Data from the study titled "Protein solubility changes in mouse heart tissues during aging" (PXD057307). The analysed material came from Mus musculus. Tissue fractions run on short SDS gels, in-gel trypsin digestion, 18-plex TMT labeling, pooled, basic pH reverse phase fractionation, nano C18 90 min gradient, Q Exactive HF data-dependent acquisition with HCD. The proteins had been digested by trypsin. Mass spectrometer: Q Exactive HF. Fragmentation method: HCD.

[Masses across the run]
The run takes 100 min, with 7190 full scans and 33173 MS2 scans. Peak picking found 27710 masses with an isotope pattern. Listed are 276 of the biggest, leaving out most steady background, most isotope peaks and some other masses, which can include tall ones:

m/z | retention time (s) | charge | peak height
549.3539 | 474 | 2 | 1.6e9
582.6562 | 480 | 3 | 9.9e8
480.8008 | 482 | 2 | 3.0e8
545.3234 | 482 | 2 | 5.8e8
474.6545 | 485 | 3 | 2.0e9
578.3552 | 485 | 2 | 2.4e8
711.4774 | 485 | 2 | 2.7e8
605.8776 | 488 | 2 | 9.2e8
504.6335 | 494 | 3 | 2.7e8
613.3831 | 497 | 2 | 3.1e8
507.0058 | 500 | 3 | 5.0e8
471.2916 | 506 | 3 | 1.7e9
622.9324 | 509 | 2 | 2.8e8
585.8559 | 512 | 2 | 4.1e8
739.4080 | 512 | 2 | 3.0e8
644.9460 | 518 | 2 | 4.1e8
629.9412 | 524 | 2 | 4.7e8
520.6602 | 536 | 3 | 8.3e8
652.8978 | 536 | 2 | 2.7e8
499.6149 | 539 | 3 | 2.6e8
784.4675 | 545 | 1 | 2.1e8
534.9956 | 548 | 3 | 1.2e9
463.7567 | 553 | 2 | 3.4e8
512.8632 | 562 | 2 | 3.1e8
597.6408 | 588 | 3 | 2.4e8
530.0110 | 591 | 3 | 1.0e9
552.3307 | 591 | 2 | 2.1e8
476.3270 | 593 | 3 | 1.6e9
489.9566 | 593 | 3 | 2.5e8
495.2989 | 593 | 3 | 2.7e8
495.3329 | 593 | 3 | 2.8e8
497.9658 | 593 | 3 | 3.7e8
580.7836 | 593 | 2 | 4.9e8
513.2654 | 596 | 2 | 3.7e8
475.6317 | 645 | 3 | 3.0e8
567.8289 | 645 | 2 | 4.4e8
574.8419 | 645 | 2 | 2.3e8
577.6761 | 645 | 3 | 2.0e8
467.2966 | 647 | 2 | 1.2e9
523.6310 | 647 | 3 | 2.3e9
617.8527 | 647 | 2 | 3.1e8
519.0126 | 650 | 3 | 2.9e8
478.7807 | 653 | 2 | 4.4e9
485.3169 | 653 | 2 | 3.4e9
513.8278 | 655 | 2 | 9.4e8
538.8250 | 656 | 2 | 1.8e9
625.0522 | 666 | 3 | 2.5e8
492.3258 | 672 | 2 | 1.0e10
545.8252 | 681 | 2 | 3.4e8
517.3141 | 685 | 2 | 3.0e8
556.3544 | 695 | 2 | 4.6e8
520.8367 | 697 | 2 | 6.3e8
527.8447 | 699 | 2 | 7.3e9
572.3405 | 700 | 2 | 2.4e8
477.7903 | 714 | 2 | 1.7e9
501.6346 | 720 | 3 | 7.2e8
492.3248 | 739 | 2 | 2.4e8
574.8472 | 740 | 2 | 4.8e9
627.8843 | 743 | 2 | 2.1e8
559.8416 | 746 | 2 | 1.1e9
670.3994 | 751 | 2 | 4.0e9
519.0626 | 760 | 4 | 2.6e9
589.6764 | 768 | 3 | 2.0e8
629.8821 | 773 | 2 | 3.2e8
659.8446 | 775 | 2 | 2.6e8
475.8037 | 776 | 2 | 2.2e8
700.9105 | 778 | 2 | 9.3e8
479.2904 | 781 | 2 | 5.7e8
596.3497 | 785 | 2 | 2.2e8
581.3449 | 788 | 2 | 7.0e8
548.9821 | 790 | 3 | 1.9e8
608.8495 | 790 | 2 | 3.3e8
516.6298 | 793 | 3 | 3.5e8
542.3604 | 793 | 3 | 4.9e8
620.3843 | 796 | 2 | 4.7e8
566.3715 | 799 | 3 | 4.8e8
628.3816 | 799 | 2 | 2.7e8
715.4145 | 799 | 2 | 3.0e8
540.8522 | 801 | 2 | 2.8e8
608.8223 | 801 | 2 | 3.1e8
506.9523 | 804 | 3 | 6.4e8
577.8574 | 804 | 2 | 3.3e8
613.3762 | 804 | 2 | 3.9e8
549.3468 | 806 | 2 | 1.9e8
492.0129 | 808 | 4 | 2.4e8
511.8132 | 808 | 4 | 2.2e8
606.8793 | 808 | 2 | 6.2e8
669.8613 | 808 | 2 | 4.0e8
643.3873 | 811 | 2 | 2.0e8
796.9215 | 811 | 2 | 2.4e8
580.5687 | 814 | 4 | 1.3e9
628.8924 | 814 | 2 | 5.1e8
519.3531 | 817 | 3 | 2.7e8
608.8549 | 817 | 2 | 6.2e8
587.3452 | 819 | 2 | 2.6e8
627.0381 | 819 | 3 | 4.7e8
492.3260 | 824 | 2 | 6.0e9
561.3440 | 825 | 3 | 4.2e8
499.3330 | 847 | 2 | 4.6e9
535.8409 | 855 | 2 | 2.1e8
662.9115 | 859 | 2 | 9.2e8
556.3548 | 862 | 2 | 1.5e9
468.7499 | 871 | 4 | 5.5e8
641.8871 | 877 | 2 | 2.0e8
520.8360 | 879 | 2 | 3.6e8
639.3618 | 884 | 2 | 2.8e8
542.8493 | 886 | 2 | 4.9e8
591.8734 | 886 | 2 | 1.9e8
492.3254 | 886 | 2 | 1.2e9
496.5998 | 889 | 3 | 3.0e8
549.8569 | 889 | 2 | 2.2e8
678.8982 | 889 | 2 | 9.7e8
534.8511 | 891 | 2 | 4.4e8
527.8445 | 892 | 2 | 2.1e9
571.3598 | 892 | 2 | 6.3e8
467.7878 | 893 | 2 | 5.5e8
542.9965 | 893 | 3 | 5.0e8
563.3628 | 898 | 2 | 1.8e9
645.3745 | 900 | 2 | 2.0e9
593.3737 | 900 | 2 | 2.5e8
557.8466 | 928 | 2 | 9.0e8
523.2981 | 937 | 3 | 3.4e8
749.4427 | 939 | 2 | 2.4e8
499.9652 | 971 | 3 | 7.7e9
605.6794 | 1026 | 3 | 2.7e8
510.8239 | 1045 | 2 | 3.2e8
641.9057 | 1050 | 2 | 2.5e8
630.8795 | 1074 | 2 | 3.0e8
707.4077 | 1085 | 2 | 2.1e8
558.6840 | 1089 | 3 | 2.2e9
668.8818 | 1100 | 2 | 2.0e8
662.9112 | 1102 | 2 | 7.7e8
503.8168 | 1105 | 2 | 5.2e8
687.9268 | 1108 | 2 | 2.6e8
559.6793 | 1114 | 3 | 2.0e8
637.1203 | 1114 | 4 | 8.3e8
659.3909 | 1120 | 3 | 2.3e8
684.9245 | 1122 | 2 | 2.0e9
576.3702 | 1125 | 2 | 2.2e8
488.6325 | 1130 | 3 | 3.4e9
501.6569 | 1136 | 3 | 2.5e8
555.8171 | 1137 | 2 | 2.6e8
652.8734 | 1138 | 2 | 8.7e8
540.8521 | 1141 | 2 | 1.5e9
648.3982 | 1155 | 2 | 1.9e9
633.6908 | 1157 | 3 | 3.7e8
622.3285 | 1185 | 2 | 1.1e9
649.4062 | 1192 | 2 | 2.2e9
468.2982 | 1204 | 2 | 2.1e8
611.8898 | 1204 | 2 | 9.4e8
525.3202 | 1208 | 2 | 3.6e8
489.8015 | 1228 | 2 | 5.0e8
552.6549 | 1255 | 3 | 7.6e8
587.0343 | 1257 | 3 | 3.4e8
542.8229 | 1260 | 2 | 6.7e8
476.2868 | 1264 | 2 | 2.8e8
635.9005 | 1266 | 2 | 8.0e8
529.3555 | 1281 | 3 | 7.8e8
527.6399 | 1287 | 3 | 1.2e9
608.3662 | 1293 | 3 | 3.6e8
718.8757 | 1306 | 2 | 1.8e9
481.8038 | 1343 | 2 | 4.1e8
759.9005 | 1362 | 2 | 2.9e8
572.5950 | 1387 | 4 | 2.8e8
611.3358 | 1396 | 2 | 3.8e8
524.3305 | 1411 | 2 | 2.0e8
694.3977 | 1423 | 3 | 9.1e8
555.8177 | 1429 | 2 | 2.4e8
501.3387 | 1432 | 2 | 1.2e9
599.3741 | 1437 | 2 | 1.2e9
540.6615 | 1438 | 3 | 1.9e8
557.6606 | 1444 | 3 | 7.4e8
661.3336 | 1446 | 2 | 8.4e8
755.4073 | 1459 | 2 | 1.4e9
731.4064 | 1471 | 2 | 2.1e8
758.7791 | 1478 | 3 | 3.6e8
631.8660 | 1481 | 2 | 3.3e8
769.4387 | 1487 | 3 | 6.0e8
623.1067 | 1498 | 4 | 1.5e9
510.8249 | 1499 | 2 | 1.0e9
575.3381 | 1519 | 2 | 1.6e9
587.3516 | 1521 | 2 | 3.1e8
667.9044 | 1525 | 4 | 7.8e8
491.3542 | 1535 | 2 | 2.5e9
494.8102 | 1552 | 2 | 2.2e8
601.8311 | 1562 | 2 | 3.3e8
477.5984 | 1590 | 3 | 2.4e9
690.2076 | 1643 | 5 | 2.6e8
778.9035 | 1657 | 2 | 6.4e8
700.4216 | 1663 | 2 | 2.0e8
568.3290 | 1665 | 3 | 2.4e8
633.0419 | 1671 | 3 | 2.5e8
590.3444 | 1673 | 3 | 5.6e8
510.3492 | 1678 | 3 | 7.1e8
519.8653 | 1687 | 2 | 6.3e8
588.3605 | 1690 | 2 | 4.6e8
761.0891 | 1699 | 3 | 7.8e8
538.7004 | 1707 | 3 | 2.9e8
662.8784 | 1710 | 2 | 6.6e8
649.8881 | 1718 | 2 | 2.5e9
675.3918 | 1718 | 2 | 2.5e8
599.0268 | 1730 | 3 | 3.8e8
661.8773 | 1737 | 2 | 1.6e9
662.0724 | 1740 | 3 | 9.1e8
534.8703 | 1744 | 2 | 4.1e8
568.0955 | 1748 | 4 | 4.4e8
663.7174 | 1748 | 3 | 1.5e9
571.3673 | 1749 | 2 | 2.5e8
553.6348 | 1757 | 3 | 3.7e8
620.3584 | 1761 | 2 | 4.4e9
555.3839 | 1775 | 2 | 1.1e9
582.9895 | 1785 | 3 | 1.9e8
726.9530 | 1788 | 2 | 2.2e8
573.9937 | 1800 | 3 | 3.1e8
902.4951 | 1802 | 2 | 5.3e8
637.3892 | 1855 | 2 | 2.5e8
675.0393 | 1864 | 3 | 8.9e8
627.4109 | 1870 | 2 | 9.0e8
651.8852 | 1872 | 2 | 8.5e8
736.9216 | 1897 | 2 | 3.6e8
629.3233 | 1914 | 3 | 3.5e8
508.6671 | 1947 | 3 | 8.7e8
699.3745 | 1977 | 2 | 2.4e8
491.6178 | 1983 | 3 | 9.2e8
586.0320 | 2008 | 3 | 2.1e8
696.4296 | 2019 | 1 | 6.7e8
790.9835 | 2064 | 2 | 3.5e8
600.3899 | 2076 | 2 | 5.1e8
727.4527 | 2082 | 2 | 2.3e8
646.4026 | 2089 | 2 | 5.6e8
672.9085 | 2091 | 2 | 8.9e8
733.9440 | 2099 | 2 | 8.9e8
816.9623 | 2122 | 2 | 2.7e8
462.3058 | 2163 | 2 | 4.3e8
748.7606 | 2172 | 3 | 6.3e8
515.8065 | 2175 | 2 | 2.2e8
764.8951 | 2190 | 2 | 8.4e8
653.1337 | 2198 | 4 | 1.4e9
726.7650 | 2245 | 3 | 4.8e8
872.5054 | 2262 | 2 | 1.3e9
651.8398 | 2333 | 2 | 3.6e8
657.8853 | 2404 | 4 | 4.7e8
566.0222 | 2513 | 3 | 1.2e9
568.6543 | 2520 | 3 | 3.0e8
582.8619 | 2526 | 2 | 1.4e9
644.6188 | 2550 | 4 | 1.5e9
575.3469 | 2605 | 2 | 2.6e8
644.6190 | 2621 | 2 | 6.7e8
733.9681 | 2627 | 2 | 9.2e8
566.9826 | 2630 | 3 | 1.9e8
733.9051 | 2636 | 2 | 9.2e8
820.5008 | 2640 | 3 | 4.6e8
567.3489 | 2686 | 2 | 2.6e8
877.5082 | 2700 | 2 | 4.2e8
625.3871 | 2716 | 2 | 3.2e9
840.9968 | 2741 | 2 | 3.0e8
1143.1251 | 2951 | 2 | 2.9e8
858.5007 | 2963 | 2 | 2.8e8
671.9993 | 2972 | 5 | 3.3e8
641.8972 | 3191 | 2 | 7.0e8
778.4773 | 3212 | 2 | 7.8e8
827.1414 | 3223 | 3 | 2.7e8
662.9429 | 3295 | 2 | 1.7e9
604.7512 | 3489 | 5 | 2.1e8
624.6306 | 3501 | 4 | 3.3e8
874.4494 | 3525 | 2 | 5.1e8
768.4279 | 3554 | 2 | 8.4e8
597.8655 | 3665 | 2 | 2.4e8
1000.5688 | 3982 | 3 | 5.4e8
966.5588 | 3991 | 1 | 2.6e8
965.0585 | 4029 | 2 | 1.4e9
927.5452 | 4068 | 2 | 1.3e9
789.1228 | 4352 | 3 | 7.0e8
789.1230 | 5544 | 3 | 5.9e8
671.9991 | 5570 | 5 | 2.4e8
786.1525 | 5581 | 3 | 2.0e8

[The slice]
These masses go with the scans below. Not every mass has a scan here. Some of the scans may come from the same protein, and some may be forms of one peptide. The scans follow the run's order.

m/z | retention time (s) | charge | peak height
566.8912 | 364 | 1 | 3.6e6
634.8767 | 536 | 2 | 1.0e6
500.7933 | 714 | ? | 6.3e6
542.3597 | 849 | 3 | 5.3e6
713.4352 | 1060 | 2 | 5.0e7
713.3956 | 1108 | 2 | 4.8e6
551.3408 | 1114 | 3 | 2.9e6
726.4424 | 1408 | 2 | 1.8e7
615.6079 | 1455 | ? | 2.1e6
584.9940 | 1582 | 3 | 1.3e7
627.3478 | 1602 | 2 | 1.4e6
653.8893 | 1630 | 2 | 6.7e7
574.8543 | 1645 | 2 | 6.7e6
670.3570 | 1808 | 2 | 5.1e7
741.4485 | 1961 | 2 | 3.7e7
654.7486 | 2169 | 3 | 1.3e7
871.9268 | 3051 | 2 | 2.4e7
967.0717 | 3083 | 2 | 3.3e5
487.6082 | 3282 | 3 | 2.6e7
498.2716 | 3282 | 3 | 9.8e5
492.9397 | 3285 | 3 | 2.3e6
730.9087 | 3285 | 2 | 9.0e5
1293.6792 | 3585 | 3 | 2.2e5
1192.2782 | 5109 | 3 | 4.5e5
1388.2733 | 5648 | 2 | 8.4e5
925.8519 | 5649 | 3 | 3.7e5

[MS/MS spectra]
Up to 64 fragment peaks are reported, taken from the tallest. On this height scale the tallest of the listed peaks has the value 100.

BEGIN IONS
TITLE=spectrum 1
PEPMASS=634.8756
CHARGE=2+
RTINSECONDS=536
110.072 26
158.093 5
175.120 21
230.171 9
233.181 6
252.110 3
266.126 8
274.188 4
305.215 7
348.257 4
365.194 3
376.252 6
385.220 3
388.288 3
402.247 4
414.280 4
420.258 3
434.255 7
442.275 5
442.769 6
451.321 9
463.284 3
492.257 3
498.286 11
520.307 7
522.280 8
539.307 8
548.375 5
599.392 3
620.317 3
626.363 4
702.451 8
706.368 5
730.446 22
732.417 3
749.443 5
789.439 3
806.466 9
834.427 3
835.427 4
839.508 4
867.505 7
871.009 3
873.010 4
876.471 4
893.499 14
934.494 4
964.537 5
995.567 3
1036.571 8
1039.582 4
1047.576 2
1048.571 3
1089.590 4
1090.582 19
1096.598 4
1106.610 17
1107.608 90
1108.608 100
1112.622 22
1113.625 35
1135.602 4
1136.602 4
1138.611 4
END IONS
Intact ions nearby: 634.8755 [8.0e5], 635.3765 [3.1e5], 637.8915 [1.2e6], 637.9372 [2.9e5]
Candidate peptides:
1. (tmtpro)-ASGPLHQVR	0.99
Peak annotations: Imm-H at 110.072 | y1-NH3 at 158.093 | y1 at 175.120 | y2 at 274.188 | whole tag at 305.215 | a1 at 348.257 | internal-HQV at 365.194 | b1 at 376.252 | y3-NH3 at 385.220 | y3 at 402.247 | b6²⁺ at 434.255 | b2 at 463.284 | b7²⁺ at 498.286 | b3 at 520.307 | y4-NH3 at 522.280 | y4 at 539.307 | precursor-NH3²⁺ at 626.363 | a5 at 702.451 | b5 at 730.446 | y6-NH3 at 732.417 | y6 at 749.443 | y7-NH3 at 789.439 | y7 at 806.466 | a6 at 839.508 | b6 at 867.505 | y8-NH3 at 876.471 | y8 at 893.499 | b7 at 995.567

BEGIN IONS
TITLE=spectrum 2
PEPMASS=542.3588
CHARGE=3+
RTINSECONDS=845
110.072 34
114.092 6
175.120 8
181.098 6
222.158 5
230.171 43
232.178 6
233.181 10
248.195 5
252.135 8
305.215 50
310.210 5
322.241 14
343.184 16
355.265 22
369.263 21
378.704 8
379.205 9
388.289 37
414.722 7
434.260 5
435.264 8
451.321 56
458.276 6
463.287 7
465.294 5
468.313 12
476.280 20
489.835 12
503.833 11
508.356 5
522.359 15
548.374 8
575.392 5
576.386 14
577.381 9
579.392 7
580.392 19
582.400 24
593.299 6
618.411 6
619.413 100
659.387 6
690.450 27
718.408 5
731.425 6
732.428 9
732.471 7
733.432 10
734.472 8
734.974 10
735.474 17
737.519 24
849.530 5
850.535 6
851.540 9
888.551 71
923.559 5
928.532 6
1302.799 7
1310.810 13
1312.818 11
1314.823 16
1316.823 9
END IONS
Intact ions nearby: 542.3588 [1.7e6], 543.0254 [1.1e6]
Candidate peptides:
1. (tmtpro)-K(tmtpro)PTAPAK(tmtpro)	0.99
Peak annotations: whole tag at 305.215 | y3²⁺ at 310.210 | b1²⁺ at 369.263 | y1 at 451.321 | b3²⁺ at 468.313 | b4²⁺ at 503.833 | y2 at 522.359 | y3 at 619.413 | y4 at 690.450 | b1 at 737.519 | y6 at 888.551

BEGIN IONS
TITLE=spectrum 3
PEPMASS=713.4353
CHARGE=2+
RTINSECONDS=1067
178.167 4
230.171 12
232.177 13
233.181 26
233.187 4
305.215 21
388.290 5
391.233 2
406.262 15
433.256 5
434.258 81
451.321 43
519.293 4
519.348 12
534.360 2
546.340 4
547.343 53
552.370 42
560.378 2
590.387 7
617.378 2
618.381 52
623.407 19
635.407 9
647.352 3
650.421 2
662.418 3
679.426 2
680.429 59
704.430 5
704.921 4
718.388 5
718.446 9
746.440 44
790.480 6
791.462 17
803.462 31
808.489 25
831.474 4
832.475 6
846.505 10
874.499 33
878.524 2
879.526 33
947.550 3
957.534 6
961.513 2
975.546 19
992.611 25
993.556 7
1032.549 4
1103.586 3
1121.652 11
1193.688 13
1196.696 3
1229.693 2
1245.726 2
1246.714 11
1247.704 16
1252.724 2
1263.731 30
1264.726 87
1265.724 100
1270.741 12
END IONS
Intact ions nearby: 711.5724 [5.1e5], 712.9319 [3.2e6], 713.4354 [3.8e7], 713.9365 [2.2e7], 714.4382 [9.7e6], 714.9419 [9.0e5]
Candidate peptides:
1. (tmtpro)-ELAQGATK(tmtpro)	0.99
Peak annotations: whole tag at 305.215 | a1 at 406.262 | b1 at 434.258 | y1 at 451.321 | a2 at 519.348 | y2-H2O at 534.360 | b2 at 547.343 | y2 at 552.370 | a3 at 590.387 | b3 at 618.381 | y3 at 623.407 | y4-H2O at 662.418 | y4 at 680.429 | precursor-H2O²⁺ at 704.430 | precursor-NH3²⁺ at 704.921 | a4 at 718.446 | b4 at 746.440 | y5-H2O at 790.480 | y5-NH3 at 791.462 | b5 at 803.462 | y5 at 808.489 | a6 at 846.505 | b6 at 874.499 | y6 at 879.526 | a7 at 947.550 | b7-H2O at 957.534 | b7 at 975.546 | y7 at 992.611

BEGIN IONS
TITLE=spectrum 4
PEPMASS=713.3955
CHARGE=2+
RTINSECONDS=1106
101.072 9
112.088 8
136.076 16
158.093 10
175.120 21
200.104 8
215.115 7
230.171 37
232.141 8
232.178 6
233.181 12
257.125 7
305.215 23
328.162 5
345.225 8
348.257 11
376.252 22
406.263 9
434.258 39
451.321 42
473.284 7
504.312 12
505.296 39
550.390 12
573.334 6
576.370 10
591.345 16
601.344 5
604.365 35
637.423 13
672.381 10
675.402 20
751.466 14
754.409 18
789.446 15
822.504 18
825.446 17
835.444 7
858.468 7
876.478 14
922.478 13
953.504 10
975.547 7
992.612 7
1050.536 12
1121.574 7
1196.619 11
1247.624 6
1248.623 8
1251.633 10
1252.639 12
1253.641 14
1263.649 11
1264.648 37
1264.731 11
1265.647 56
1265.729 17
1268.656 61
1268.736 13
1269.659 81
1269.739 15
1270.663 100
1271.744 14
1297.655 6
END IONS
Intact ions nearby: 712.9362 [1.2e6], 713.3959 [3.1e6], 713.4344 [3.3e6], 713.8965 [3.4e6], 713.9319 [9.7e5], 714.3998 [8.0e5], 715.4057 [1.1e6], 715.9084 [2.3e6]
Candidate peptides:
1. (tmtpro)-AQSYAQQLGR	0.99
Peak annotations: Imm-Q at 101.072 | Imm-R-NH3 at 112.088 | Imm-Y at 136.076 | y1-NH3 at 158.093 | y1 at 175.120 | y2-NH3 at 215.115 | y2 at 232.141 | whole tag at 305.215 | internal-AQQ at 328.162 | y3 at 345.225 | a1 at 348.257 | b1 at 376.252 | y4 at 473.284 | b2 at 504.312 | b3-H2O at 573.334 | b3 at 591.345 | y5 at 601.344 | y6 at 672.381 | b4 at 754.409 | b5 at 825.446 | y7 at 835.444 | y8 at 922.478 | b6 at 953.504 | y9 at 1050.536

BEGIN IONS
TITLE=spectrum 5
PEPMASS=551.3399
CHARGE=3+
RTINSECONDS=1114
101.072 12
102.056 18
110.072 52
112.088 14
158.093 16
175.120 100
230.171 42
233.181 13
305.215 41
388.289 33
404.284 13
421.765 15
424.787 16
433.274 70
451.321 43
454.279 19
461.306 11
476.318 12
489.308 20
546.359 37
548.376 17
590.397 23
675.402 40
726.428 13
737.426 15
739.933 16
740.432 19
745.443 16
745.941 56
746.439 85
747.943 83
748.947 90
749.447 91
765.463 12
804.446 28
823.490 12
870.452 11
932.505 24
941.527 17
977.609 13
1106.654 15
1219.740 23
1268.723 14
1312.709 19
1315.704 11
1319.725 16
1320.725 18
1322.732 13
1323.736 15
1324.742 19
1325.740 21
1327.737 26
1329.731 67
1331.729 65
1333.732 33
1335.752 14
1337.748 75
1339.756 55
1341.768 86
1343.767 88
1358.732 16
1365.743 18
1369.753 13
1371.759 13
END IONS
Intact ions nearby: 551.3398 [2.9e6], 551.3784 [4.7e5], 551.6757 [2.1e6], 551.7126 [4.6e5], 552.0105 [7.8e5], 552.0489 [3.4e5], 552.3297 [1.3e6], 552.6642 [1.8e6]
Candidate peptides:
1. (tmtpro)-QIEEQIK(tmtpro)R	0.99
Peak annotations: Imm-Q at 101.072 | Imm-E at 102.056 | Imm-R-NH3 at 112.088 | y1-NH3 at 158.093 | y1 at 175.120 | whole tag at 305.215 | y4²⁺ at 424.787 | b1 at 433.274 | y5²⁺ at 489.308 | b2 at 546.359 | y2-NH3 at 590.397 | b3 at 675.402 | b4 at 804.446 | b5 at 932.505 | y5 at 977.609 | y6 at 1106.654 | y7 at 1219.740

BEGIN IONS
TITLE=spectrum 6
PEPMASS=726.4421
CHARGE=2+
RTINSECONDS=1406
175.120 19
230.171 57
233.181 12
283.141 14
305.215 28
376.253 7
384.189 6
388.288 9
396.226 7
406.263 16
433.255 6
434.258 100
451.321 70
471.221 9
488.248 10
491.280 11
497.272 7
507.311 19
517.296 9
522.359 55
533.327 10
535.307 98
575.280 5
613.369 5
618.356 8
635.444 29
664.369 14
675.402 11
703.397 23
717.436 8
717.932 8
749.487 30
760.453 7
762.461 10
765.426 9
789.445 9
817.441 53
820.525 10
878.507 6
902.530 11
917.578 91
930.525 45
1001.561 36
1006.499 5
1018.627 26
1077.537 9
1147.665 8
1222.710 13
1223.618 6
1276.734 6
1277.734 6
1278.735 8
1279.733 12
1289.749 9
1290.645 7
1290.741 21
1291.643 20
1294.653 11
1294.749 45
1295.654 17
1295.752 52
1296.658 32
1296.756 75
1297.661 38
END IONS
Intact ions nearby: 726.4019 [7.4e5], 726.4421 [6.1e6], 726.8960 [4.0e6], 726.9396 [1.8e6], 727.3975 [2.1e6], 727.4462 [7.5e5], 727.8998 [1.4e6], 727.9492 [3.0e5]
Candidate peptides:
1. (tmtpro)-ETPANLAK(tmtpro)	0.99
Peak annotations: internal-PAN at 283.141 | whole tag at 305.215 | internal-TPAN at 384.189 | internal-PANL at 396.226 | a1 at 406.263 | b1 at 434.258 | y1 at 451.321 | a2 at 507.311 | b2-H2O at 517.296 | y2 at 522.359 | b2 at 535.307 | y3 at 635.444 | a4 at 675.402 | b4 at 703.397 | precursor-H2O²⁺ at 717.436 | precursor-NH3²⁺ at 717.932 | y4 at 749.487 | a5 at 789.445 | b5 at 817.441 | y5 at 820.525 | a6 at 902.530 | y6 at 917.578 | b6 at 930.525 | b7 at 1001.561 | y7 at 1018.627

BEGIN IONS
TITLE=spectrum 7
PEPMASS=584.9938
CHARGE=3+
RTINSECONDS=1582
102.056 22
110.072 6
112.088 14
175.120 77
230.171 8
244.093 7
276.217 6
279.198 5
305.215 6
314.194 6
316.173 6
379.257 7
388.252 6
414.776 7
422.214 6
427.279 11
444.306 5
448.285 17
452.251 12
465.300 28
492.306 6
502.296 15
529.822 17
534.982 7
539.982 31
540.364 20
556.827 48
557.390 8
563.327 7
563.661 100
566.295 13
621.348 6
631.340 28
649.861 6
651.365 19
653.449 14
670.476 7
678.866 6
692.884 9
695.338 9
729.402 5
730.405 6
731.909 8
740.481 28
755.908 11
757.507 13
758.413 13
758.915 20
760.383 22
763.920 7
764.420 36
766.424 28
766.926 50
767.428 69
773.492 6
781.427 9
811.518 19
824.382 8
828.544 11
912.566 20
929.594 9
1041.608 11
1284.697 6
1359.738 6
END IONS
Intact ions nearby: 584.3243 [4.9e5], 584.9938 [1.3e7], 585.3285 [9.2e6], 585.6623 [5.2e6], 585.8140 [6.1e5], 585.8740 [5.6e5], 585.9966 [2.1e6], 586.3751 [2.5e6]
Candidate peptides:
1. (tmtpro)-M(ox)NEETASLLLRR	0.99
Peak annotations: Imm-E at 102.056 | Imm-R-NH3 at 112.088 | y1 at 175.120 | y4²⁺ at 279.198 | whole tag at 305.215 | y2-NH3 at 314.194 | y6²⁺ at 379.257 | y7²⁺ at 414.776 | y3-NH3 at 427.279 | y3 at 444.306 | b1 at 452.251 | y8²⁺ at 465.300 | b2-CH4SO at 502.296 | y9²⁺ at 529.822 | y4-NH3 at 540.364 | y4 at 557.390 | precursor-CH4SO³⁺ at 563.661 | b2 at 566.295 | b3-CH4SO at 631.340 | y11²⁺ at 651.365 | y5-NH3 at 653.449 | y5 at 670.476 | b3 at 695.338 | y6-NH3 at 740.481 | y6 at 757.507 | b4-CH4SO at 760.383 | y7-NH3 at 811.518 | b4 at 824.382 | y7 at 828.544 | y8-NH3 at 912.566 | y8 at 929.594 | y9-NH3 at 1041.608 | y11-NH3 at 1284.697

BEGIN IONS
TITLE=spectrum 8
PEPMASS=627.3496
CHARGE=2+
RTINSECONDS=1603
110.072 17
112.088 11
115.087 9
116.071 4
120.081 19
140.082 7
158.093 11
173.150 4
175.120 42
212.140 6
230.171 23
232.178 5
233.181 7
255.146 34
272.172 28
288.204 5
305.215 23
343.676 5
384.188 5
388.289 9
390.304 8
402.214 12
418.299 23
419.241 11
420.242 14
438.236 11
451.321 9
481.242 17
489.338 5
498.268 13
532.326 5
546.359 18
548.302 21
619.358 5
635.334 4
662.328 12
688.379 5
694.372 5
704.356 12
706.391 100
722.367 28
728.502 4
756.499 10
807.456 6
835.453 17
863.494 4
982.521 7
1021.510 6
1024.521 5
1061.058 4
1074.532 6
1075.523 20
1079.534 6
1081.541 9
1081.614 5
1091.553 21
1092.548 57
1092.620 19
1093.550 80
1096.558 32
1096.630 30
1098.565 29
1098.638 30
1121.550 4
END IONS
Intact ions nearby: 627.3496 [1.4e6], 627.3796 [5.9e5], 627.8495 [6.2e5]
Candidate peptides:
1. (tmtpro)-GADSSIFPR	0.99
Peak annotations: Imm-R-NH3 at 112.088 | Imm-F at 120.081 | y1-NH3 at 158.093 | y1 at 175.120 | y2-NH3 at 255.146 | y2 at 272.172 | whole tag at 305.215 | y3-NH3 at 402.214 | y3 at 419.241 | y4 at 532.326 | b3 at 548.302 | y5 at 619.358 | b4 at 635.334 | y6-H2O at 688.379 | a5 at 694.372 | b5-H2O at 704.356 | y6 at 706.391 | b5 at 722.367 | a6 at 807.456 | b6 at 835.453 | b7 at 982.521

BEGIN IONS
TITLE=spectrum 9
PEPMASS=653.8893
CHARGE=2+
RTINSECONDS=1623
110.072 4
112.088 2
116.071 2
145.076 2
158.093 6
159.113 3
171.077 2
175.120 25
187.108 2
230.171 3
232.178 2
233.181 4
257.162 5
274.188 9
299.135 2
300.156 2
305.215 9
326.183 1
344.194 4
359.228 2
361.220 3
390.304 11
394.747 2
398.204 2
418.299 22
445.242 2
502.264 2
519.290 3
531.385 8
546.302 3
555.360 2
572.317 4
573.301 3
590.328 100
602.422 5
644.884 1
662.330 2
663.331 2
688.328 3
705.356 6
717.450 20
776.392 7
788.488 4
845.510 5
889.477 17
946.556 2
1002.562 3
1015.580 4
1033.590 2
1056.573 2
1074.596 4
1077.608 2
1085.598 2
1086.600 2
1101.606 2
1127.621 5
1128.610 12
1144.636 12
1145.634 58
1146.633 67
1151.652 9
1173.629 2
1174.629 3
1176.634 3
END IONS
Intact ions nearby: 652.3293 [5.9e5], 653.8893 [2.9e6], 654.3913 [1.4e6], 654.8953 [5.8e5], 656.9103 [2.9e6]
Candidate peptides:
1. (tmtpro)-IIADAGTSVR	0.99
Peak annotations: Imm-R-NH3 at 112.088 | y1-NH3 at 158.093 | internal-SV-CO at 159.113 | y1 at 175.120 | internal-SV at 187.108 | y2-NH3 at 257.162 | y2 at 274.188 | internal-IAD at 300.156 | whole tag at 305.215 | y3-NH3 at 344.194 | y3 at 361.220 | a1 at 390.304 | b1 at 418.299 | y9²⁺ at 445.242 | y5-NH3 at 502.264 | y5 at 519.290 | b2 at 531.385 | y6-H2O at 572.317 | y6-NH3 at 573.301 | y6 at 590.328 | b3 at 602.422 | precursor-H2O²⁺ at 644.884 | y7-NH3 at 688.328 | y7 at 705.356 | b4 at 717.450 | y8 at 776.392 | b5 at 788.488 | b6 at 845.510 | y9 at 889.477 | b7 at 946.556 | b8-H2O at 1015.580 | b8 at 1033.590

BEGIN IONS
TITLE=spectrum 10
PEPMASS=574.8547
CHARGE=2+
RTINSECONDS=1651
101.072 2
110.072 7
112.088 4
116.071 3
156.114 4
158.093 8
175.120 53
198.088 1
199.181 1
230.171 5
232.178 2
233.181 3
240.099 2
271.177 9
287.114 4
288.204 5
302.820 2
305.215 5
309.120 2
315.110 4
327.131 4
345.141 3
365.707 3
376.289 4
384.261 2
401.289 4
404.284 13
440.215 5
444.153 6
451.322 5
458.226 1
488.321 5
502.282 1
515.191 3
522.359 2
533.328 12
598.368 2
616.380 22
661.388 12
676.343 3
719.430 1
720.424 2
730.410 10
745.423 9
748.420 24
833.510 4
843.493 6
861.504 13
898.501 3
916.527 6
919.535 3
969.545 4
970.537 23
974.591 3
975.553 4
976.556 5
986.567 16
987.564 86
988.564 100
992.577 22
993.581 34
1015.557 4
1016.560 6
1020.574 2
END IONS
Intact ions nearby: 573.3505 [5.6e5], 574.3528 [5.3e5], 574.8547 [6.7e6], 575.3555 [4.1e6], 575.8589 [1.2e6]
Candidate peptides:
1. (tmtpro)-VEQSLLR	0.99
Peak annotations: Imm-Q at 101.072 | Imm-R-NH3 at 112.088 | y1-NH3 at 158.093 | y1 at 175.120 | y2-NH3 at 271.177 | y2 at 288.204 | whole tag at 305.215 | internal-EQS-H2O at 327.131 | internal-EQS at 345.141 | a1 at 376.289 | y3-NH3 at 384.261 | y3 at 401.289 | b1 at 404.284 | internal-EQSL at 458.226 | y4 at 488.321 | b2 at 533.328 | y5-H2O at 598.368 | y5 at 616.380 | b3 at 661.388 | a4 at 720.424 | b4-H2O at 730.410 | y6 at 745.423 | b4 at 748.420 | a5 at 833.510 | b5-H2O at 843.493 | b5 at 861.504 | b6 at 974.591

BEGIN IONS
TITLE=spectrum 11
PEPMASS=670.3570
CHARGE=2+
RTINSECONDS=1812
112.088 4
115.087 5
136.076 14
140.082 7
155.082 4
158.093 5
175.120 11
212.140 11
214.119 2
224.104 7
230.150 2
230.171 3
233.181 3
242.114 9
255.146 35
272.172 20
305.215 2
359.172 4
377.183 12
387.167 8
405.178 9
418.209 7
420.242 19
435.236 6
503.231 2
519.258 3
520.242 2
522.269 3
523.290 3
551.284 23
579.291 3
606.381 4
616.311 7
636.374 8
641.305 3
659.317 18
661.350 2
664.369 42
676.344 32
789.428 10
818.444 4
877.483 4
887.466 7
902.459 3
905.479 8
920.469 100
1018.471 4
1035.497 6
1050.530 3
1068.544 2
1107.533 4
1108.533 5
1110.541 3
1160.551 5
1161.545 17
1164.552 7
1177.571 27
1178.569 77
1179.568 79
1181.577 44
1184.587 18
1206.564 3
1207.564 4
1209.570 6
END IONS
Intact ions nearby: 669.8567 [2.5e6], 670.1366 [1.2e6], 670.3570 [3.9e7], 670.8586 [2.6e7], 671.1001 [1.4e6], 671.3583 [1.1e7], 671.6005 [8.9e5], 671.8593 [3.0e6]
Candidate peptides:
1. (tmtpro)-DMLPGSYPR	0.99
Peak annotations: Imm-R-NH3 at 112.088 | Imm-Y at 136.076 | internal-PG at 155.082 | y1-NH3 at 158.093 | y1 at 175.120 | internal-PGS-H2O at 224.104 | internal-PGS at 242.114 | y2-NH3 at 255.146 | y2 at 272.172 | whole tag at 305.215 | internal-PGSY at 405.178 | y3-NH3 at 418.209 | b1 at 420.242 | y3 at 435.236 | y4 at 522.269 | a2 at 523.290 | b2 at 551.284 | y5 at 579.291 | a3 at 636.374 | y6-NH3 at 659.317 | precursor-H2O²⁺ at 661.350 | b3 at 664.369 | y6 at 676.344 | y7 at 789.428 | b5 at 818.444 | a6 at 877.483 | b6-H2O at 887.466 | y8-H2O at 902.459 | b6 at 905.479 | y8 at 920.469 | b7-H2O at 1050.530 | b7 at 1068.544

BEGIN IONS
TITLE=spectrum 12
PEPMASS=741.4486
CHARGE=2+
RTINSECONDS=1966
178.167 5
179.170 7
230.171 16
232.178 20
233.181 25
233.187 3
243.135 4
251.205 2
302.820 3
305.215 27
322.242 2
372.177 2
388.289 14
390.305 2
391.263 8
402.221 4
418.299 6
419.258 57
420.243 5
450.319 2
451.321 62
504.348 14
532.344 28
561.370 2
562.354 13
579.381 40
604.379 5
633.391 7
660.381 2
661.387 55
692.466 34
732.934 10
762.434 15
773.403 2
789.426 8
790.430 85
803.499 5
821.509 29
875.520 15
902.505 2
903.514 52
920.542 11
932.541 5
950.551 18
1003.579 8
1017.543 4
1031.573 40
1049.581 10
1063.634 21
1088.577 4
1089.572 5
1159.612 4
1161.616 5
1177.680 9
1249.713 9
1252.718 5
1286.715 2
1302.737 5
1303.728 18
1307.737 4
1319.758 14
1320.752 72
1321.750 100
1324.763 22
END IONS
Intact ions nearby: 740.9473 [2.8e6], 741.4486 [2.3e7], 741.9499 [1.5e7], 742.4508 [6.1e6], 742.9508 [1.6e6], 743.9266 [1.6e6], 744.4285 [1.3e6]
Candidate peptides:
1. (tmtpro)-NLEELQK(tmtpro)	0.99
Peak annotations: internal-LE at 243.135 | whole tag at 305.215 | internal-LEE at 372.177 | a1 at 391.263 | b1 at 419.258 | y1 at 451.321 | a2 at 504.348 | b2 at 532.344 | y2-H2O at 561.370 | y2-NH3 at 562.354 | y2 at 579.381 | a3 at 633.391 | b3 at 661.387 | y3 at 692.466 | precursor-NH3²⁺ at 732.934 | a4 at 762.434 | b4-NH3 at 773.403 | b4 at 790.430 | y4-H2O at 803.499 | y4 at 821.509 | a5 at 875.520 | b5 at 903.514 | y5-H2O at 932.541 | y5 at 950.551 | a6 at 1003.579 | b6 at 1031.573 | y6 at 1063.634

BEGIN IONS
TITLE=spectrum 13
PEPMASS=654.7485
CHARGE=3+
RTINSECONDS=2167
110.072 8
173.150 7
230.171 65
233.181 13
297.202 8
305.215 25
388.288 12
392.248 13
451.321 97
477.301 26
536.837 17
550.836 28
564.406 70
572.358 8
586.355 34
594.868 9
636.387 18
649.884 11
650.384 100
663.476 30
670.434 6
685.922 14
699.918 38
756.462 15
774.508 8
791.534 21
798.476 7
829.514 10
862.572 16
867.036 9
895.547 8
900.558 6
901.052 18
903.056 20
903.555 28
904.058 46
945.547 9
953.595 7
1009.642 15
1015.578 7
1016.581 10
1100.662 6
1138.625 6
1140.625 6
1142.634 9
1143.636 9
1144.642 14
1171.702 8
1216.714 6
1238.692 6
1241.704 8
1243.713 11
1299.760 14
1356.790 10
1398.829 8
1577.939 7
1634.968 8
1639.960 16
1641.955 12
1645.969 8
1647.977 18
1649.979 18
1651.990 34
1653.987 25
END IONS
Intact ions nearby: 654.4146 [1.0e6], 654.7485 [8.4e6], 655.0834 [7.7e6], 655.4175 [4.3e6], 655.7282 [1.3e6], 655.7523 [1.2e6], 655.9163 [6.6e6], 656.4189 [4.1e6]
Candidate peptides:
1. (tmtpro)-SK(tmtpro)EFAQVIK(tmtpro)	0.99
Peak annotations: whole tag at 305.215 | b1 at 392.248 | y1 at 451.321 | b3²⁺ at 477.301 | b4²⁺ at 550.836 | y2 at 564.406 | b5²⁺ at 586.355 | b6²⁺ at 650.384 | y3 at 663.476 | b7²⁺ at 699.918 | b8²⁺ at 756.462 | y4-NH3 at 774.508 | y4 at 791.534 | y5 at 862.572 | b3 at 953.595 | y6 at 1009.642 | b4 at 1100.662 | b5 at 1171.702 | b6 at 1299.760 | b7 at 1398.829

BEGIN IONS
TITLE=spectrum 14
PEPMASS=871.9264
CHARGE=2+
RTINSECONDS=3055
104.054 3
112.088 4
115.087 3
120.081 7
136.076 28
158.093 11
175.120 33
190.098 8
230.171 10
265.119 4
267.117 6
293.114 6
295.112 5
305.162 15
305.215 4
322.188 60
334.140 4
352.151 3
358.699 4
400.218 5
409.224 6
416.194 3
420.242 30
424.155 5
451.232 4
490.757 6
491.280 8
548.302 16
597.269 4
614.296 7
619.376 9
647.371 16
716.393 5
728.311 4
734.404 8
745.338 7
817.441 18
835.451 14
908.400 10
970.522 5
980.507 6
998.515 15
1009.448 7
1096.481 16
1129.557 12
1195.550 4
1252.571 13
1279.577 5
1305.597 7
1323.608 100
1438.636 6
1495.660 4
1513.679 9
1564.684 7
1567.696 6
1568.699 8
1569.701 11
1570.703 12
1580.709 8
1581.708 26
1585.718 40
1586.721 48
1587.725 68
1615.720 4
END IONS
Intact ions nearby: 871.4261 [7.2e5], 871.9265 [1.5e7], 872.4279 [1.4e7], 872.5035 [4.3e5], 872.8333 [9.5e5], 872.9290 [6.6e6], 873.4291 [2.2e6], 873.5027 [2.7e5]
Candidate peptides:
1. (tmtpro)-DAGVSTYMYEFR	0.99
Peak annotations: Imm-M at 104.054 | Imm-R-NH3 at 112.088 | Imm-F at 120.081 | Imm-Y at 136.076 | y1-NH3 at 158.093 | y1 at 175.120 | internal-TY at 265.119 | internal-YM-CO at 267.117 | internal-YE at 293.114 | internal-YM at 295.112 | y2-NH3 at 305.162 | whole tag at 305.215 | y2 at 322.188 | internal-STY-H2O at 334.140 | internal-STY at 352.151 | b1 at 420.242 | internal-MYE at 424.155 | y3 at 451.232 | b2 at 491.280 | b3 at 548.302 | y4-NH3 at 597.269 | y4 at 614.296 | a4 at 619.376 | b4 at 647.371 | b5-H2O at 716.393 | y5-NH3 at 728.311 | b5 at 734.404 | y5 at 745.338 | b6-H2O at 817.441 | b6 at 835.451 | y6 at 908.400 | a7 at 970.522 | b7-H2O at 980.507 | b7 at 998.515 | y7 at 1009.448 | y8 at 1096.481 | b8 at 1129.557 | y9 at 1195.550 | y10 at 1252.571 | y11-H2O at 1305.597 | y11 at 1323.608

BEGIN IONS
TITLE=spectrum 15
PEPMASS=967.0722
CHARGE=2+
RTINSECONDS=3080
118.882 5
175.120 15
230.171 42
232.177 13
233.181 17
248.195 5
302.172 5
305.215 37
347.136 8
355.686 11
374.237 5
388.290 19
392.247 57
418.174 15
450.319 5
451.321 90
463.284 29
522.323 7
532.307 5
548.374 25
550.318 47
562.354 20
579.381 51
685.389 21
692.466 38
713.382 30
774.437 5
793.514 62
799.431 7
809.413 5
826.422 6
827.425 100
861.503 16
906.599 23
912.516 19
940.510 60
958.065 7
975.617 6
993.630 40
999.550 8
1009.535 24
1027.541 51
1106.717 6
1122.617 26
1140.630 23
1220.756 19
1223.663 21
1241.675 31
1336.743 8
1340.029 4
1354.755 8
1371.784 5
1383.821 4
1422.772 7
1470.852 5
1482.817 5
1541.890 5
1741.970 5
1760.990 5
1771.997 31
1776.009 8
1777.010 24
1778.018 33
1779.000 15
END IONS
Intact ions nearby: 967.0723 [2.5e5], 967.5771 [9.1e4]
Candidate peptides:
1. (tmtpro)-SASYNLSLTLQK(tmtpro)	0.99
Peak annotations: internal-SLT at 302.172 | whole tag at 305.215 | b1 at 392.247 | y1 at 451.321 | b2 at 463.284 | a3 at 522.323 | b3-H2O at 532.307 | b3 at 550.318 | y2-NH3 at 562.354 | y2 at 579.381 | a4 at 685.389 | y3 at 692.466 | b4 at 713.382 | y4 at 793.514 | a5 at 799.431 | b5-H2O at 809.413 | b5 at 827.425 | y5 at 906.599 | a6 at 912.516 | b6 at 940.510 | precursor-H2O²⁺ at 958.065 | y6-H2O at 975.617 | y6 at 993.630 | a7 at 999.550 | b7-H2O at 1009.535 | b7 at 1027.541 | y7 at 1106.717 | b8-H2O at 1122.617 | b8 at 1140.630 | y8 at 1220.756 | b9-H2O at 1223.663 | b9 at 1241.675 | b10-H2O at 1336.743 | b10 at 1354.755 | y9 at 1383.821 | y10 at 1470.852 | b11 at 1482.817 | y11 at 1541.890

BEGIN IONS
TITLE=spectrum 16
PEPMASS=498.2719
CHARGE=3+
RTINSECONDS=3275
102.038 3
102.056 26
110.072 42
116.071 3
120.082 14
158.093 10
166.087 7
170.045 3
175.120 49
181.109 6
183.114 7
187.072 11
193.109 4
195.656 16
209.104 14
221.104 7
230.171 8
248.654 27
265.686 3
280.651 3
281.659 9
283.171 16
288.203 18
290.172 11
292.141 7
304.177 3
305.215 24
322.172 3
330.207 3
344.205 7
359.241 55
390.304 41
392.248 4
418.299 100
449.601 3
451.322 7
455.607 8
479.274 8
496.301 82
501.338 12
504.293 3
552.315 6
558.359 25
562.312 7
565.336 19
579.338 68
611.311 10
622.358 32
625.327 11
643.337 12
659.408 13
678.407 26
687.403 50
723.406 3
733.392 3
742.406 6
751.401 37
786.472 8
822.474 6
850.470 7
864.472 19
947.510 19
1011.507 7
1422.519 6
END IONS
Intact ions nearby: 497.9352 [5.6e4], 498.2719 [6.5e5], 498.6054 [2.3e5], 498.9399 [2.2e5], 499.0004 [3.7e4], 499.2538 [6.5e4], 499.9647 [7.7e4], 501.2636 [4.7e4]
Candidate peptides:
1. (tmtpro)-IM(ox)GEVM(ox)HALR	0.99
Peak annotations: Imm-E at 102.056 | Imm-H at 110.072 | y1-NH3 at 158.093 | y1 at 175.120 | internal-HA-CO at 181.109 | internal-GE at 187.072 | internal-HA at 209.104 | y4²⁺ at 248.654 | y2 at 288.203 | y5-CH4SO²⁺ at 290.172 | whole tag at 305.215 | y5²⁺ at 322.172 | y3 at 359.241 | a1 at 390.304 | b1 at 418.299 | y4-NH3 at 479.274 | y4 at 496.301 | b2-CH4SO at 501.338 | b3-CH4SO at 558.359 | b2 at 565.336 | y5-CH4SO at 579.338 | b3 at 622.358 | y5 at 643.337 | y6-CH4SO at 678.407 | b4-CH4SO at 687.403 | a4 at 723.406 | b4-H2O at 733.392 | y6 at 742.406 | b4 at 751.401 | b5-CH4SO at 786.472 | a5 at 822.474 | b5 at 850.470 | y8-CH4SO at 864.472 | y9-CH4SO at 1011.507

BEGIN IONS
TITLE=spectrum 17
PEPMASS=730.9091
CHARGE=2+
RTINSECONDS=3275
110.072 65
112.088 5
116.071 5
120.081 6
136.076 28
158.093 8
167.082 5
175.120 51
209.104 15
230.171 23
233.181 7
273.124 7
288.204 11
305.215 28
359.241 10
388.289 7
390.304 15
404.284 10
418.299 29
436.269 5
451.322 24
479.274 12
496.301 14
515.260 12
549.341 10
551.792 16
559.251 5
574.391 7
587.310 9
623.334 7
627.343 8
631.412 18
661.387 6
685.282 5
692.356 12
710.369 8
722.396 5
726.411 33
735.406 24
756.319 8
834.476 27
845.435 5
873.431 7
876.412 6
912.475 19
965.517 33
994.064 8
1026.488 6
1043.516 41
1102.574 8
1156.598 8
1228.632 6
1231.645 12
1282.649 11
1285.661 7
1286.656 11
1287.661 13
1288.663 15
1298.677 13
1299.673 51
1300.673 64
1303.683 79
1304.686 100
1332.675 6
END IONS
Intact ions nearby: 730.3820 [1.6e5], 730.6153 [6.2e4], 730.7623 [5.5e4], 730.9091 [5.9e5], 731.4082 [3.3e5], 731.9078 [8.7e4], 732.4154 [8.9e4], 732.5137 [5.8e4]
Against scan 16, the neutral mass is about 31.99 Da lighter. Recurring here: scan 16's b1, y1, y2, y3 and y4.
Candidate peptides:
1. (tmtpro)-IMGEVMHALR	0.99
Peak annotations: Imm-H at 110.072 | Imm-R-NH3 at 112.088 | y1-NH3 at 158.093 | y1 at 175.120 | y2 at 288.204 | whole tag at 305.215 | y3 at 359.241 | a1 at 390.304 | b1 at 418.299 | y4-NH3 at 479.274 | y4 at 496.301 | b2 at 549.341 | b7²⁺ at 551.792 | b8²⁺ at 587.310 | y5 at 627.343 | precursor-NH3²⁺ at 722.396 | y6 at 726.411 | b4 at 735.406 | b5 at 834.476 | y8 at 912.475 | b6 at 965.517 | y9-NH3 at 1026.488 | y9 at 1043.516 | b7 at 1102.574

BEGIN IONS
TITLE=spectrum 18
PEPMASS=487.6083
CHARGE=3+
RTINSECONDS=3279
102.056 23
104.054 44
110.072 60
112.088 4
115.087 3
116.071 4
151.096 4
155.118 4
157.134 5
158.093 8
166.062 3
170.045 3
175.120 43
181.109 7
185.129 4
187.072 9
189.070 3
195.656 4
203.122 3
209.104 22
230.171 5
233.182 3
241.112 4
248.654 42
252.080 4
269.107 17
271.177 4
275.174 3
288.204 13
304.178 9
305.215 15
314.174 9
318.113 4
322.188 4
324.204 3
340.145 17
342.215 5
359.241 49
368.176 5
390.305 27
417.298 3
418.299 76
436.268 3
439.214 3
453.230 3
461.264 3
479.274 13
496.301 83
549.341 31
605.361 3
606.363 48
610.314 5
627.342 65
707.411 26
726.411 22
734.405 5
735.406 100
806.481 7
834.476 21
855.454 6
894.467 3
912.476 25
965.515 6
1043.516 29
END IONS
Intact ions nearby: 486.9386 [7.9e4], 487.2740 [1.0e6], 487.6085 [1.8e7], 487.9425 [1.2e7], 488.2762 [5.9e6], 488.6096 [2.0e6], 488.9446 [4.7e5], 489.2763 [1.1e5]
Same neutral mass as scan 17, at another charge and at about the same time. Recurring here: that scan's y1, y2, y3, y4, y5, y6, y8 and y9.
Candidate peptides:
1. (tmtpro)-IMGEVMHALR	0.99
Peak annotations: Imm-E at 102.056 | Imm-M at 104.054 | Imm-H at 110.072 | Imm-R-NH3 at 112.088 | internal-AL-CO at 157.134 | y1-NH3 at 158.093 | y1 at 175.120 | internal-HA-CO at 181.109 | internal-AL at 185.129 | internal-GE at 187.072 | internal-MG at 189.070 | internal-HA at 209.104 | internal-MH-CO at 241.112 | y4²⁺ at 248.654 | internal-MH at 269.107 | y2-NH3 at 271.177 | y2 at 288.204 | whole tag at 305.215 | y5²⁺ at 314.174 | internal-MGE at 318.113 | internal-HAL at 322.188 | internal-MHA at 340.145 | y3-NH3 at 342.215 | y3 at 359.241 | internal-VMH at 368.176 | a1 at 390.305 | b1 at 418.299 | internal-VMHA at 439.214 | internal-MHAL at 453.230 | y4-NH3 at 479.274 | y4 at 496.301 | b2 at 549.341 | b3 at 606.363 | y5-NH3 at 610.314 | y5 at 627.342 | a4 at 707.411 | y6 at 726.411 | b4 at 735.406 | a5 at 806.481 | b5 at 834.476 | y7 at 855.454 | y8-H2O at 894.467 | y8 at 912.476 | b6 at 965.515 | y9 at 1043.516

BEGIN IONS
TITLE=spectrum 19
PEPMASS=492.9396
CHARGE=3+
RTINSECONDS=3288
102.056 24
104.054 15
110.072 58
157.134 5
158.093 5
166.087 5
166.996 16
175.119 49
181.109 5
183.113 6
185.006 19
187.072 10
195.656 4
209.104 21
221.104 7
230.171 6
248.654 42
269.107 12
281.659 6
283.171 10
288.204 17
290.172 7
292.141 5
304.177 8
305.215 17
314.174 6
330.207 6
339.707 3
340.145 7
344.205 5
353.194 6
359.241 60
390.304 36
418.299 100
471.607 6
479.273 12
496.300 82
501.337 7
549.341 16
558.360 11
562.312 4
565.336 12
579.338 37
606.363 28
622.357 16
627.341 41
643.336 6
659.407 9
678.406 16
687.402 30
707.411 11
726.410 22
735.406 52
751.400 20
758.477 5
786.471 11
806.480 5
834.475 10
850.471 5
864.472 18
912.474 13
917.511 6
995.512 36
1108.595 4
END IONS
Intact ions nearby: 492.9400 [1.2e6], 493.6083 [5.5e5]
Compared with scan 16, the neutral mass is about 16.00 Da lighter. Shared peaks include that scan's b3, b4, b5, y1, y2, y3, y4 and y4²⁺. Shifted by that mass, divided by the ion's charge: that scan's y5 to 627.341, y5²⁺ to 314.174, y6 to 726.410.
Candidate peptides:
1. (tmtpro)-IM(ox)GEVMHALR	0.99
Peak annotations: Imm-E at 102.056 | Imm-M at 104.054 | Imm-H at 110.072 | y1-NH3 at 158.093 | y1 at 175.119 | internal-HA-CO at 181.109 | internal-GE at 187.072 | internal-HA at 209.104 | y4²⁺ at 248.654 | internal-MH at 269.107 | y2 at 288.204 | whole tag at 305.215 | y5²⁺ at 314.174 | internal-MHA at 340.145 | y3 at 359.241 | a1 at 390.304 | b1 at 418.299 | precursor-CH4SO³⁺ at 471.607 | y4-NH3 at 479.273 | y4 at 496.300 | b2-CH4SO at 501.337 | b3-CH4SO at 558.360 | b2 at 565.336 | b3 at 622.357 | y5 at 627.341 | b4-CH4SO at 687.402 | y6 at 726.410 | b4 at 751.400 | b5-CH4SO at 786.471 | b5 at 850.471 | y8 at 912.474 | b6-CH4SO at 917.511 | y9-CH4SO at 995.512

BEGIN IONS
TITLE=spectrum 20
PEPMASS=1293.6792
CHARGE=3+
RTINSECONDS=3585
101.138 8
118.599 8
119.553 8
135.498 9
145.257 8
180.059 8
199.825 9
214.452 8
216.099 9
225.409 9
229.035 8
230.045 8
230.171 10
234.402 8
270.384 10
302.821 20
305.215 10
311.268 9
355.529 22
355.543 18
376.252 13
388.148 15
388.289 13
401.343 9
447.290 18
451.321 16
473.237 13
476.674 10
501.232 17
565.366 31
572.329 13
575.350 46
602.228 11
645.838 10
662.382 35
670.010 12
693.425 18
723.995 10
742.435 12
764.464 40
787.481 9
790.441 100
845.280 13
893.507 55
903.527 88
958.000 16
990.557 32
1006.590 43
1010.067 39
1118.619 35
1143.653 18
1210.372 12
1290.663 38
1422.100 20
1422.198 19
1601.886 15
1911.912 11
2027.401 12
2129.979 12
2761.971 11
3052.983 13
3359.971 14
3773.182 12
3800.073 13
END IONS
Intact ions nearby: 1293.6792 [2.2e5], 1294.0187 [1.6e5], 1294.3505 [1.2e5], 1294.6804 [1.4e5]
Candidate peptides:
1. (tmtpro)-AAQSQLSQGDLVVAIDGVNTDTM(ox)THLEAQNK(tmtpro)	0.99
Peak annotations: internal-QS at 216.099 | whole tag at 305.215 | b1 at 376.252 | internal-SQGD at 388.148 | b2 at 447.290 | y1 at 451.321 | y2 at 565.366 | y7²⁺ at 572.329 | b3 at 575.350 | b4 at 662.382 | y3 at 693.425 | y4 at 764.464 | b5 at 790.441 | y5 at 893.507 | b6 at 903.527 | b7 at 990.557 | y6 at 1006.590 | b8 at 1118.619 | y7 at 1143.653 | b10 at 1290.663 | b13 at 1601.886

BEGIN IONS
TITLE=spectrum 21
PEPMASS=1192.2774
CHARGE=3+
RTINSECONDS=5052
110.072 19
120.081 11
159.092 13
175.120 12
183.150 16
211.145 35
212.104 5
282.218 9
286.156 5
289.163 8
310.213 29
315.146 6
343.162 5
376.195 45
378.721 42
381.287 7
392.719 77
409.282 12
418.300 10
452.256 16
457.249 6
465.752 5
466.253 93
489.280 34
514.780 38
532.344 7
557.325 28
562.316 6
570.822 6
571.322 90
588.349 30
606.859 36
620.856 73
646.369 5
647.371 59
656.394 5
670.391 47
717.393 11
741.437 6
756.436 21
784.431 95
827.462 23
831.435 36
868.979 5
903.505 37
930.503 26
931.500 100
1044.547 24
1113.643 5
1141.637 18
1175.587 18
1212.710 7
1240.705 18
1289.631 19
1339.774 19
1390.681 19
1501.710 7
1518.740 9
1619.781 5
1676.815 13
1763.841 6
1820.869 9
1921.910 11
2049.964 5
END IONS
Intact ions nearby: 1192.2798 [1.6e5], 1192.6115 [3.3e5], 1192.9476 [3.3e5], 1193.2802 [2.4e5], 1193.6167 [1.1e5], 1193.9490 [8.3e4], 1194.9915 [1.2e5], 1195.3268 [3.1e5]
Candidate peptides:
1. (tmtpro)-LNDHFPLVVWQTGSGTQTNMNVNEVISNR	0.99
Peak annotations: Imm-H at 110.072 | Imm-F at 120.081 | Imm-W at 159.092 | y1 at 175.120 | internal-PL-CO at 183.150 | internal-PL at 211.145 | internal-VW at 286.156 | y2 at 289.163 | internal-PLV at 310.213 | internal-WQ at 315.146 | internal-VNE at 343.162 | y3 at 376.195 | b4²⁺ at 392.719 | internal-PLVV at 409.282 | b1 at 418.300 | b5-H2O²⁺ at 457.249 | y8²⁺ at 465.752 | b5²⁺ at 466.253 | y4 at 489.280 | b6²⁺ at 514.780 | b2 at 532.344 | b7-H2O²⁺ at 562.316 | b7²⁺ at 571.322 | y5 at 588.349 | b8²⁺ at 620.856 | b3 at 647.371 | b9²⁺ at 670.391 | y6 at 717.393 | a4 at 756.436 | b4 at 784.431 | b11²⁺ at 827.462 | y7 at 831.435 | b12-H2O²⁺ at 868.979 | a5 at 903.505 | y8 at 930.503 | b5 at 931.500 | y9 at 1044.547 | a7 at 1113.643 | b7 at 1141.637 | y10 at 1175.587 | a8 at 1212.710 | b8 at 1240.705 | y11 at 1289.631 | b9 at 1339.774 | y12 at 1390.681 | y13-NH3 at 1501.710 | y13 at 1518.740 | y14 at 1619.781 | y15 at 1676.815 | y16 at 1763.841 | y17 at 1820.869 | y18 at 1921.910 | y19 at 2049.964

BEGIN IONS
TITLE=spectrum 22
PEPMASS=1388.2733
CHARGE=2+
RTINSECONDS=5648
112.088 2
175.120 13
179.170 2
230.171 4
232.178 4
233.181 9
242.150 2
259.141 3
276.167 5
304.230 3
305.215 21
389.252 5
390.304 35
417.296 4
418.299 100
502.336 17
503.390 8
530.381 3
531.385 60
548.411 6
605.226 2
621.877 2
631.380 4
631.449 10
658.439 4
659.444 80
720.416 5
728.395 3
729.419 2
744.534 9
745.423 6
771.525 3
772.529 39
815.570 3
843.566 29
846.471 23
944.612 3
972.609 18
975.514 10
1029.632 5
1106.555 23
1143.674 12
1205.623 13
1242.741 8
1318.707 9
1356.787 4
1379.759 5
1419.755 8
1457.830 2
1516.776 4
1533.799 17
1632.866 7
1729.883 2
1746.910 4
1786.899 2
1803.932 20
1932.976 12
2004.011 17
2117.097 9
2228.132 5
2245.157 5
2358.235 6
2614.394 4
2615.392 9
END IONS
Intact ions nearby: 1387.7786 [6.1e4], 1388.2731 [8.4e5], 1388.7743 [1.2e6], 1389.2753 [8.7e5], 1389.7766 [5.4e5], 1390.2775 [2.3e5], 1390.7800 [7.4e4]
Candidate peptides:
1. (tmtpro)-LIQLAEGNVNTLVMETNELLTR	0.99
Peak annotations: Imm-R-NH3 at 112.088 | y1 at 175.120 | internal-IQ at 242.150 | y2-NH3 at 259.141 | y2 at 276.167 | whole tag at 305.215 | y3 at 389.252 | a1 at 390.304 | b1 at 418.299 | y4 at 502.336 | a2 at 503.390 | b2 at 531.385 | y5 at 631.380 | a3 at 631.449 | b3 at 659.444 | y6-NH3 at 728.395 | a4 at 744.534 | y6 at 745.423 | b4 at 772.529 | a5 at 815.570 | b5 at 843.566 | y7 at 846.471 | a6 at 944.612 | b6 at 972.609 | y8 at 975.514 | b7 at 1029.632 | y9 at 1106.555 | b8 at 1143.674 | y10 at 1205.623 | b9 at 1242.741 | y11 at 1318.707 | b10 at 1356.787 | precursor-NH3²⁺ at 1379.759 | y12 at 1419.755 | b11 at 1457.830 | y13-NH3 at 1516.776 | y13 at 1533.799 | y14 at 1632.866 | y15-NH3 at 1729.883 | y15 at 1746.910 | y16-NH3 at 1786.899 | y16 at 1803.932 | y17 at 1932.976 | y18 at 2004.011 | y19 at 2117.097 | y20-NH3 at 2228.132 | y20 at 2245.157 | y21 at 2358.235

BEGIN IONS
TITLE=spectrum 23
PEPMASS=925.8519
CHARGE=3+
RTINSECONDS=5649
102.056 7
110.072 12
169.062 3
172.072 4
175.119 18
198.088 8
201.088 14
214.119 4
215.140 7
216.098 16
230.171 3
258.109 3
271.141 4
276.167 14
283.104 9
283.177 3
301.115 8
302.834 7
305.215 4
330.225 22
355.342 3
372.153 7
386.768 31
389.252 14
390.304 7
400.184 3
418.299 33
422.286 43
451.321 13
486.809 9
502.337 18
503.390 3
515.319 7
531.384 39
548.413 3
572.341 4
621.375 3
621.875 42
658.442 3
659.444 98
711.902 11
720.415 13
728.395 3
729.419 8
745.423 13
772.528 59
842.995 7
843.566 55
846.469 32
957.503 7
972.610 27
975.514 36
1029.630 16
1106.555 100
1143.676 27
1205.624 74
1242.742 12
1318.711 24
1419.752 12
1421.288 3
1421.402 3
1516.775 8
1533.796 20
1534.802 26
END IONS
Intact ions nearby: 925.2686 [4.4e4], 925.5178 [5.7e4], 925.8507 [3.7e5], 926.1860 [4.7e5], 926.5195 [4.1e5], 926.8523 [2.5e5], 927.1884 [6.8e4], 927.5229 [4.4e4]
The same neutral mass as scan 22, at another charge and at about the same time. The peaks in common include scan 22's y6, y7, y8, y9, y10, y11, y12 and y13.
Candidate peptides:
1. (tmtpro)-LIQLAEGNVNTLVMETNELLTR	0.99
Peak annotations: Imm-E at 102.056 | internal-GN at 172.072 | y1 at 175.119 | internal-NT-H2O at 198.088 | internal-AE at 201.088 | internal-NV at 214.119 | internal-TL at 215.140 | internal-NT at 216.098 | internal-AEG at 258.109 | internal-GNV at 271.141 | y2 at 276.167 | internal-EGN-H2O at 283.104 | internal-EGN at 301.115 | whole tag at 305.215 | internal-AEGN at 372.153 | y3 at 389.252 | a1 at 390.304 | internal-EGNV at 400.184 | b1 at 418.299 | y4 at 502.337 | a2 at 503.390 | b2 at 531.384 | b3 at 659.444 | y6-NH3 at 728.395 | y6 at 745.423 | b4 at 772.528 | b5 at 843.566 | y7 at 846.469 | y8-H2O at 957.503 | b6 at 972.610 | y8 at 975.514 | b7 at 1029.630 | y9 at 1106.555 | b8 at 1143.676 | y10 at 1205.624 | b9 at 1242.742 | y11 at 1318.711 | y12 at 1419.752 | y13-NH3 at 1516.775 | y13 at 1533.796 | y13+i at 1534.802

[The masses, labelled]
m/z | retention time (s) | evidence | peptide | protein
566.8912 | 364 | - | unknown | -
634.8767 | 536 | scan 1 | (tmtpro)-ASGPLHQVR | Uncharacterized protein C4orf54 homolog (E0CYV9)
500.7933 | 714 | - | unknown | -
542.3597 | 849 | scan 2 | (tmtpro)-K(tmtpro)PTAPAK(tmtpro) | Igf2r
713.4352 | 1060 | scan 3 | (tmtpro)-ELAQGATK(tmtpro) | Lama2
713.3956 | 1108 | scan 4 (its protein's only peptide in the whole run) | (tmtpro)-AQSYAQQLGR | Nos3 (rests on one peptide)
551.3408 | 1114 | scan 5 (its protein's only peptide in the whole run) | (tmtpro)-QIEEQIK(tmtpro)R | Strn4 (rests on one peptide)
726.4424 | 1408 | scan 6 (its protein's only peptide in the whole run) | (tmtpro)-ETPANLAK(tmtpro) | Farsb (rests on one peptide)
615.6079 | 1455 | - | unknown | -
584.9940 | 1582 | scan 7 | (tmtpro)-M(ox)NEETASLLLRR | Ces1c
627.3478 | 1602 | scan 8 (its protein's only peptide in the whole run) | (tmtpro)-GADSSIFPR | Atp11a (or a close relative) (rests on one peptide)
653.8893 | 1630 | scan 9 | (tmtpro)-IIADAGTSVR | Lama2
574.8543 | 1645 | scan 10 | (tmtpro)-VEQSLLR | Uncharacterized protein C4orf54 homolog (E0CYV9)
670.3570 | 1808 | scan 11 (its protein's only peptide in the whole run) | (tmtpro)-DMLPGSYPR | Ndufb8 (rests on one peptide)
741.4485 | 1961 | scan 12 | (tmtpro)-NLEELQK(tmtpro) | Lama2 (or a close relative)
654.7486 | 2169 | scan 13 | (tmtpro)-SK(tmtpro)EFAQVIK(tmtpro) | Fh
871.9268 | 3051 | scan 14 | (tmtpro)-DAGVSTYMYEFR | Ces1c
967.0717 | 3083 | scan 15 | (tmtpro)-SASYNLSLTLQK(tmtpro) | Ldb3
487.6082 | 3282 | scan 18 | (tmtpro)-IMGEVMHALR | Ldb3
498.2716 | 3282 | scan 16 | (tmtpro)-IM(ox)GEVM(ox)HALR | Ldb3
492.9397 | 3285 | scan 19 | (tmtpro)-IM(ox)GEVMHALR | Ldb3
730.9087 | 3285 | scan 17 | (tmtpro)-IMGEVMHALR | Ldb3
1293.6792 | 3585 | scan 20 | (tmtpro)-AAQSQLSQGDLVVAIDGVNTDTM(ox)THLEAQNK(tmtpro) | Ldb3
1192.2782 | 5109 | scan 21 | (tmtpro)-LNDHFPLVVWQTGSGTQTNMNVNEVISNR | Fh
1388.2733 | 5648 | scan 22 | (tmtpro)-LIQLAEGNVNTLVMETNELLTR | Lama2
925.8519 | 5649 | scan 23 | (tmtpro)-LIQLAEGNVNTLVMETNELLTR | Lama2

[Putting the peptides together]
- Scans 1 and 10: 2 peptides of Uncharacterized protein C4orf54 homolog (E0CYV9). These scans cover residues 664-670 and 1090-1098 of its 1786 residues.
- Scans 3, 9, 12, 22 and 23: 4 peptides of Laminin subunit alpha-2 (Lama2, Q60675). These scans cover residues 1628-1649, 1709-1715, 1943-1950 and 2087-2096 of its 3118 residues. 1 of the peptides could also come from a close relative.
- Scans 7 and 14: 2 peptides of Carboxylesterase 1C (Ces1c, P23953). These scans cover residues 360-371 and 426-437 of its 554 residues.
- Scans 13 and 21: 2 peptides of Fumarate hydratase, mitochondrial (Fh, P97807). These scans cover residues 129-157 and 219-227 of its 507 residues.
- Scans 15, 16, 17, 18, 19 and 20: 3 peptides of LIM domain-binding protein 3 (Ldb3, Q9JKS4). These scans cover residues 38-68, 71-82 and 613-622 of its 723 residues.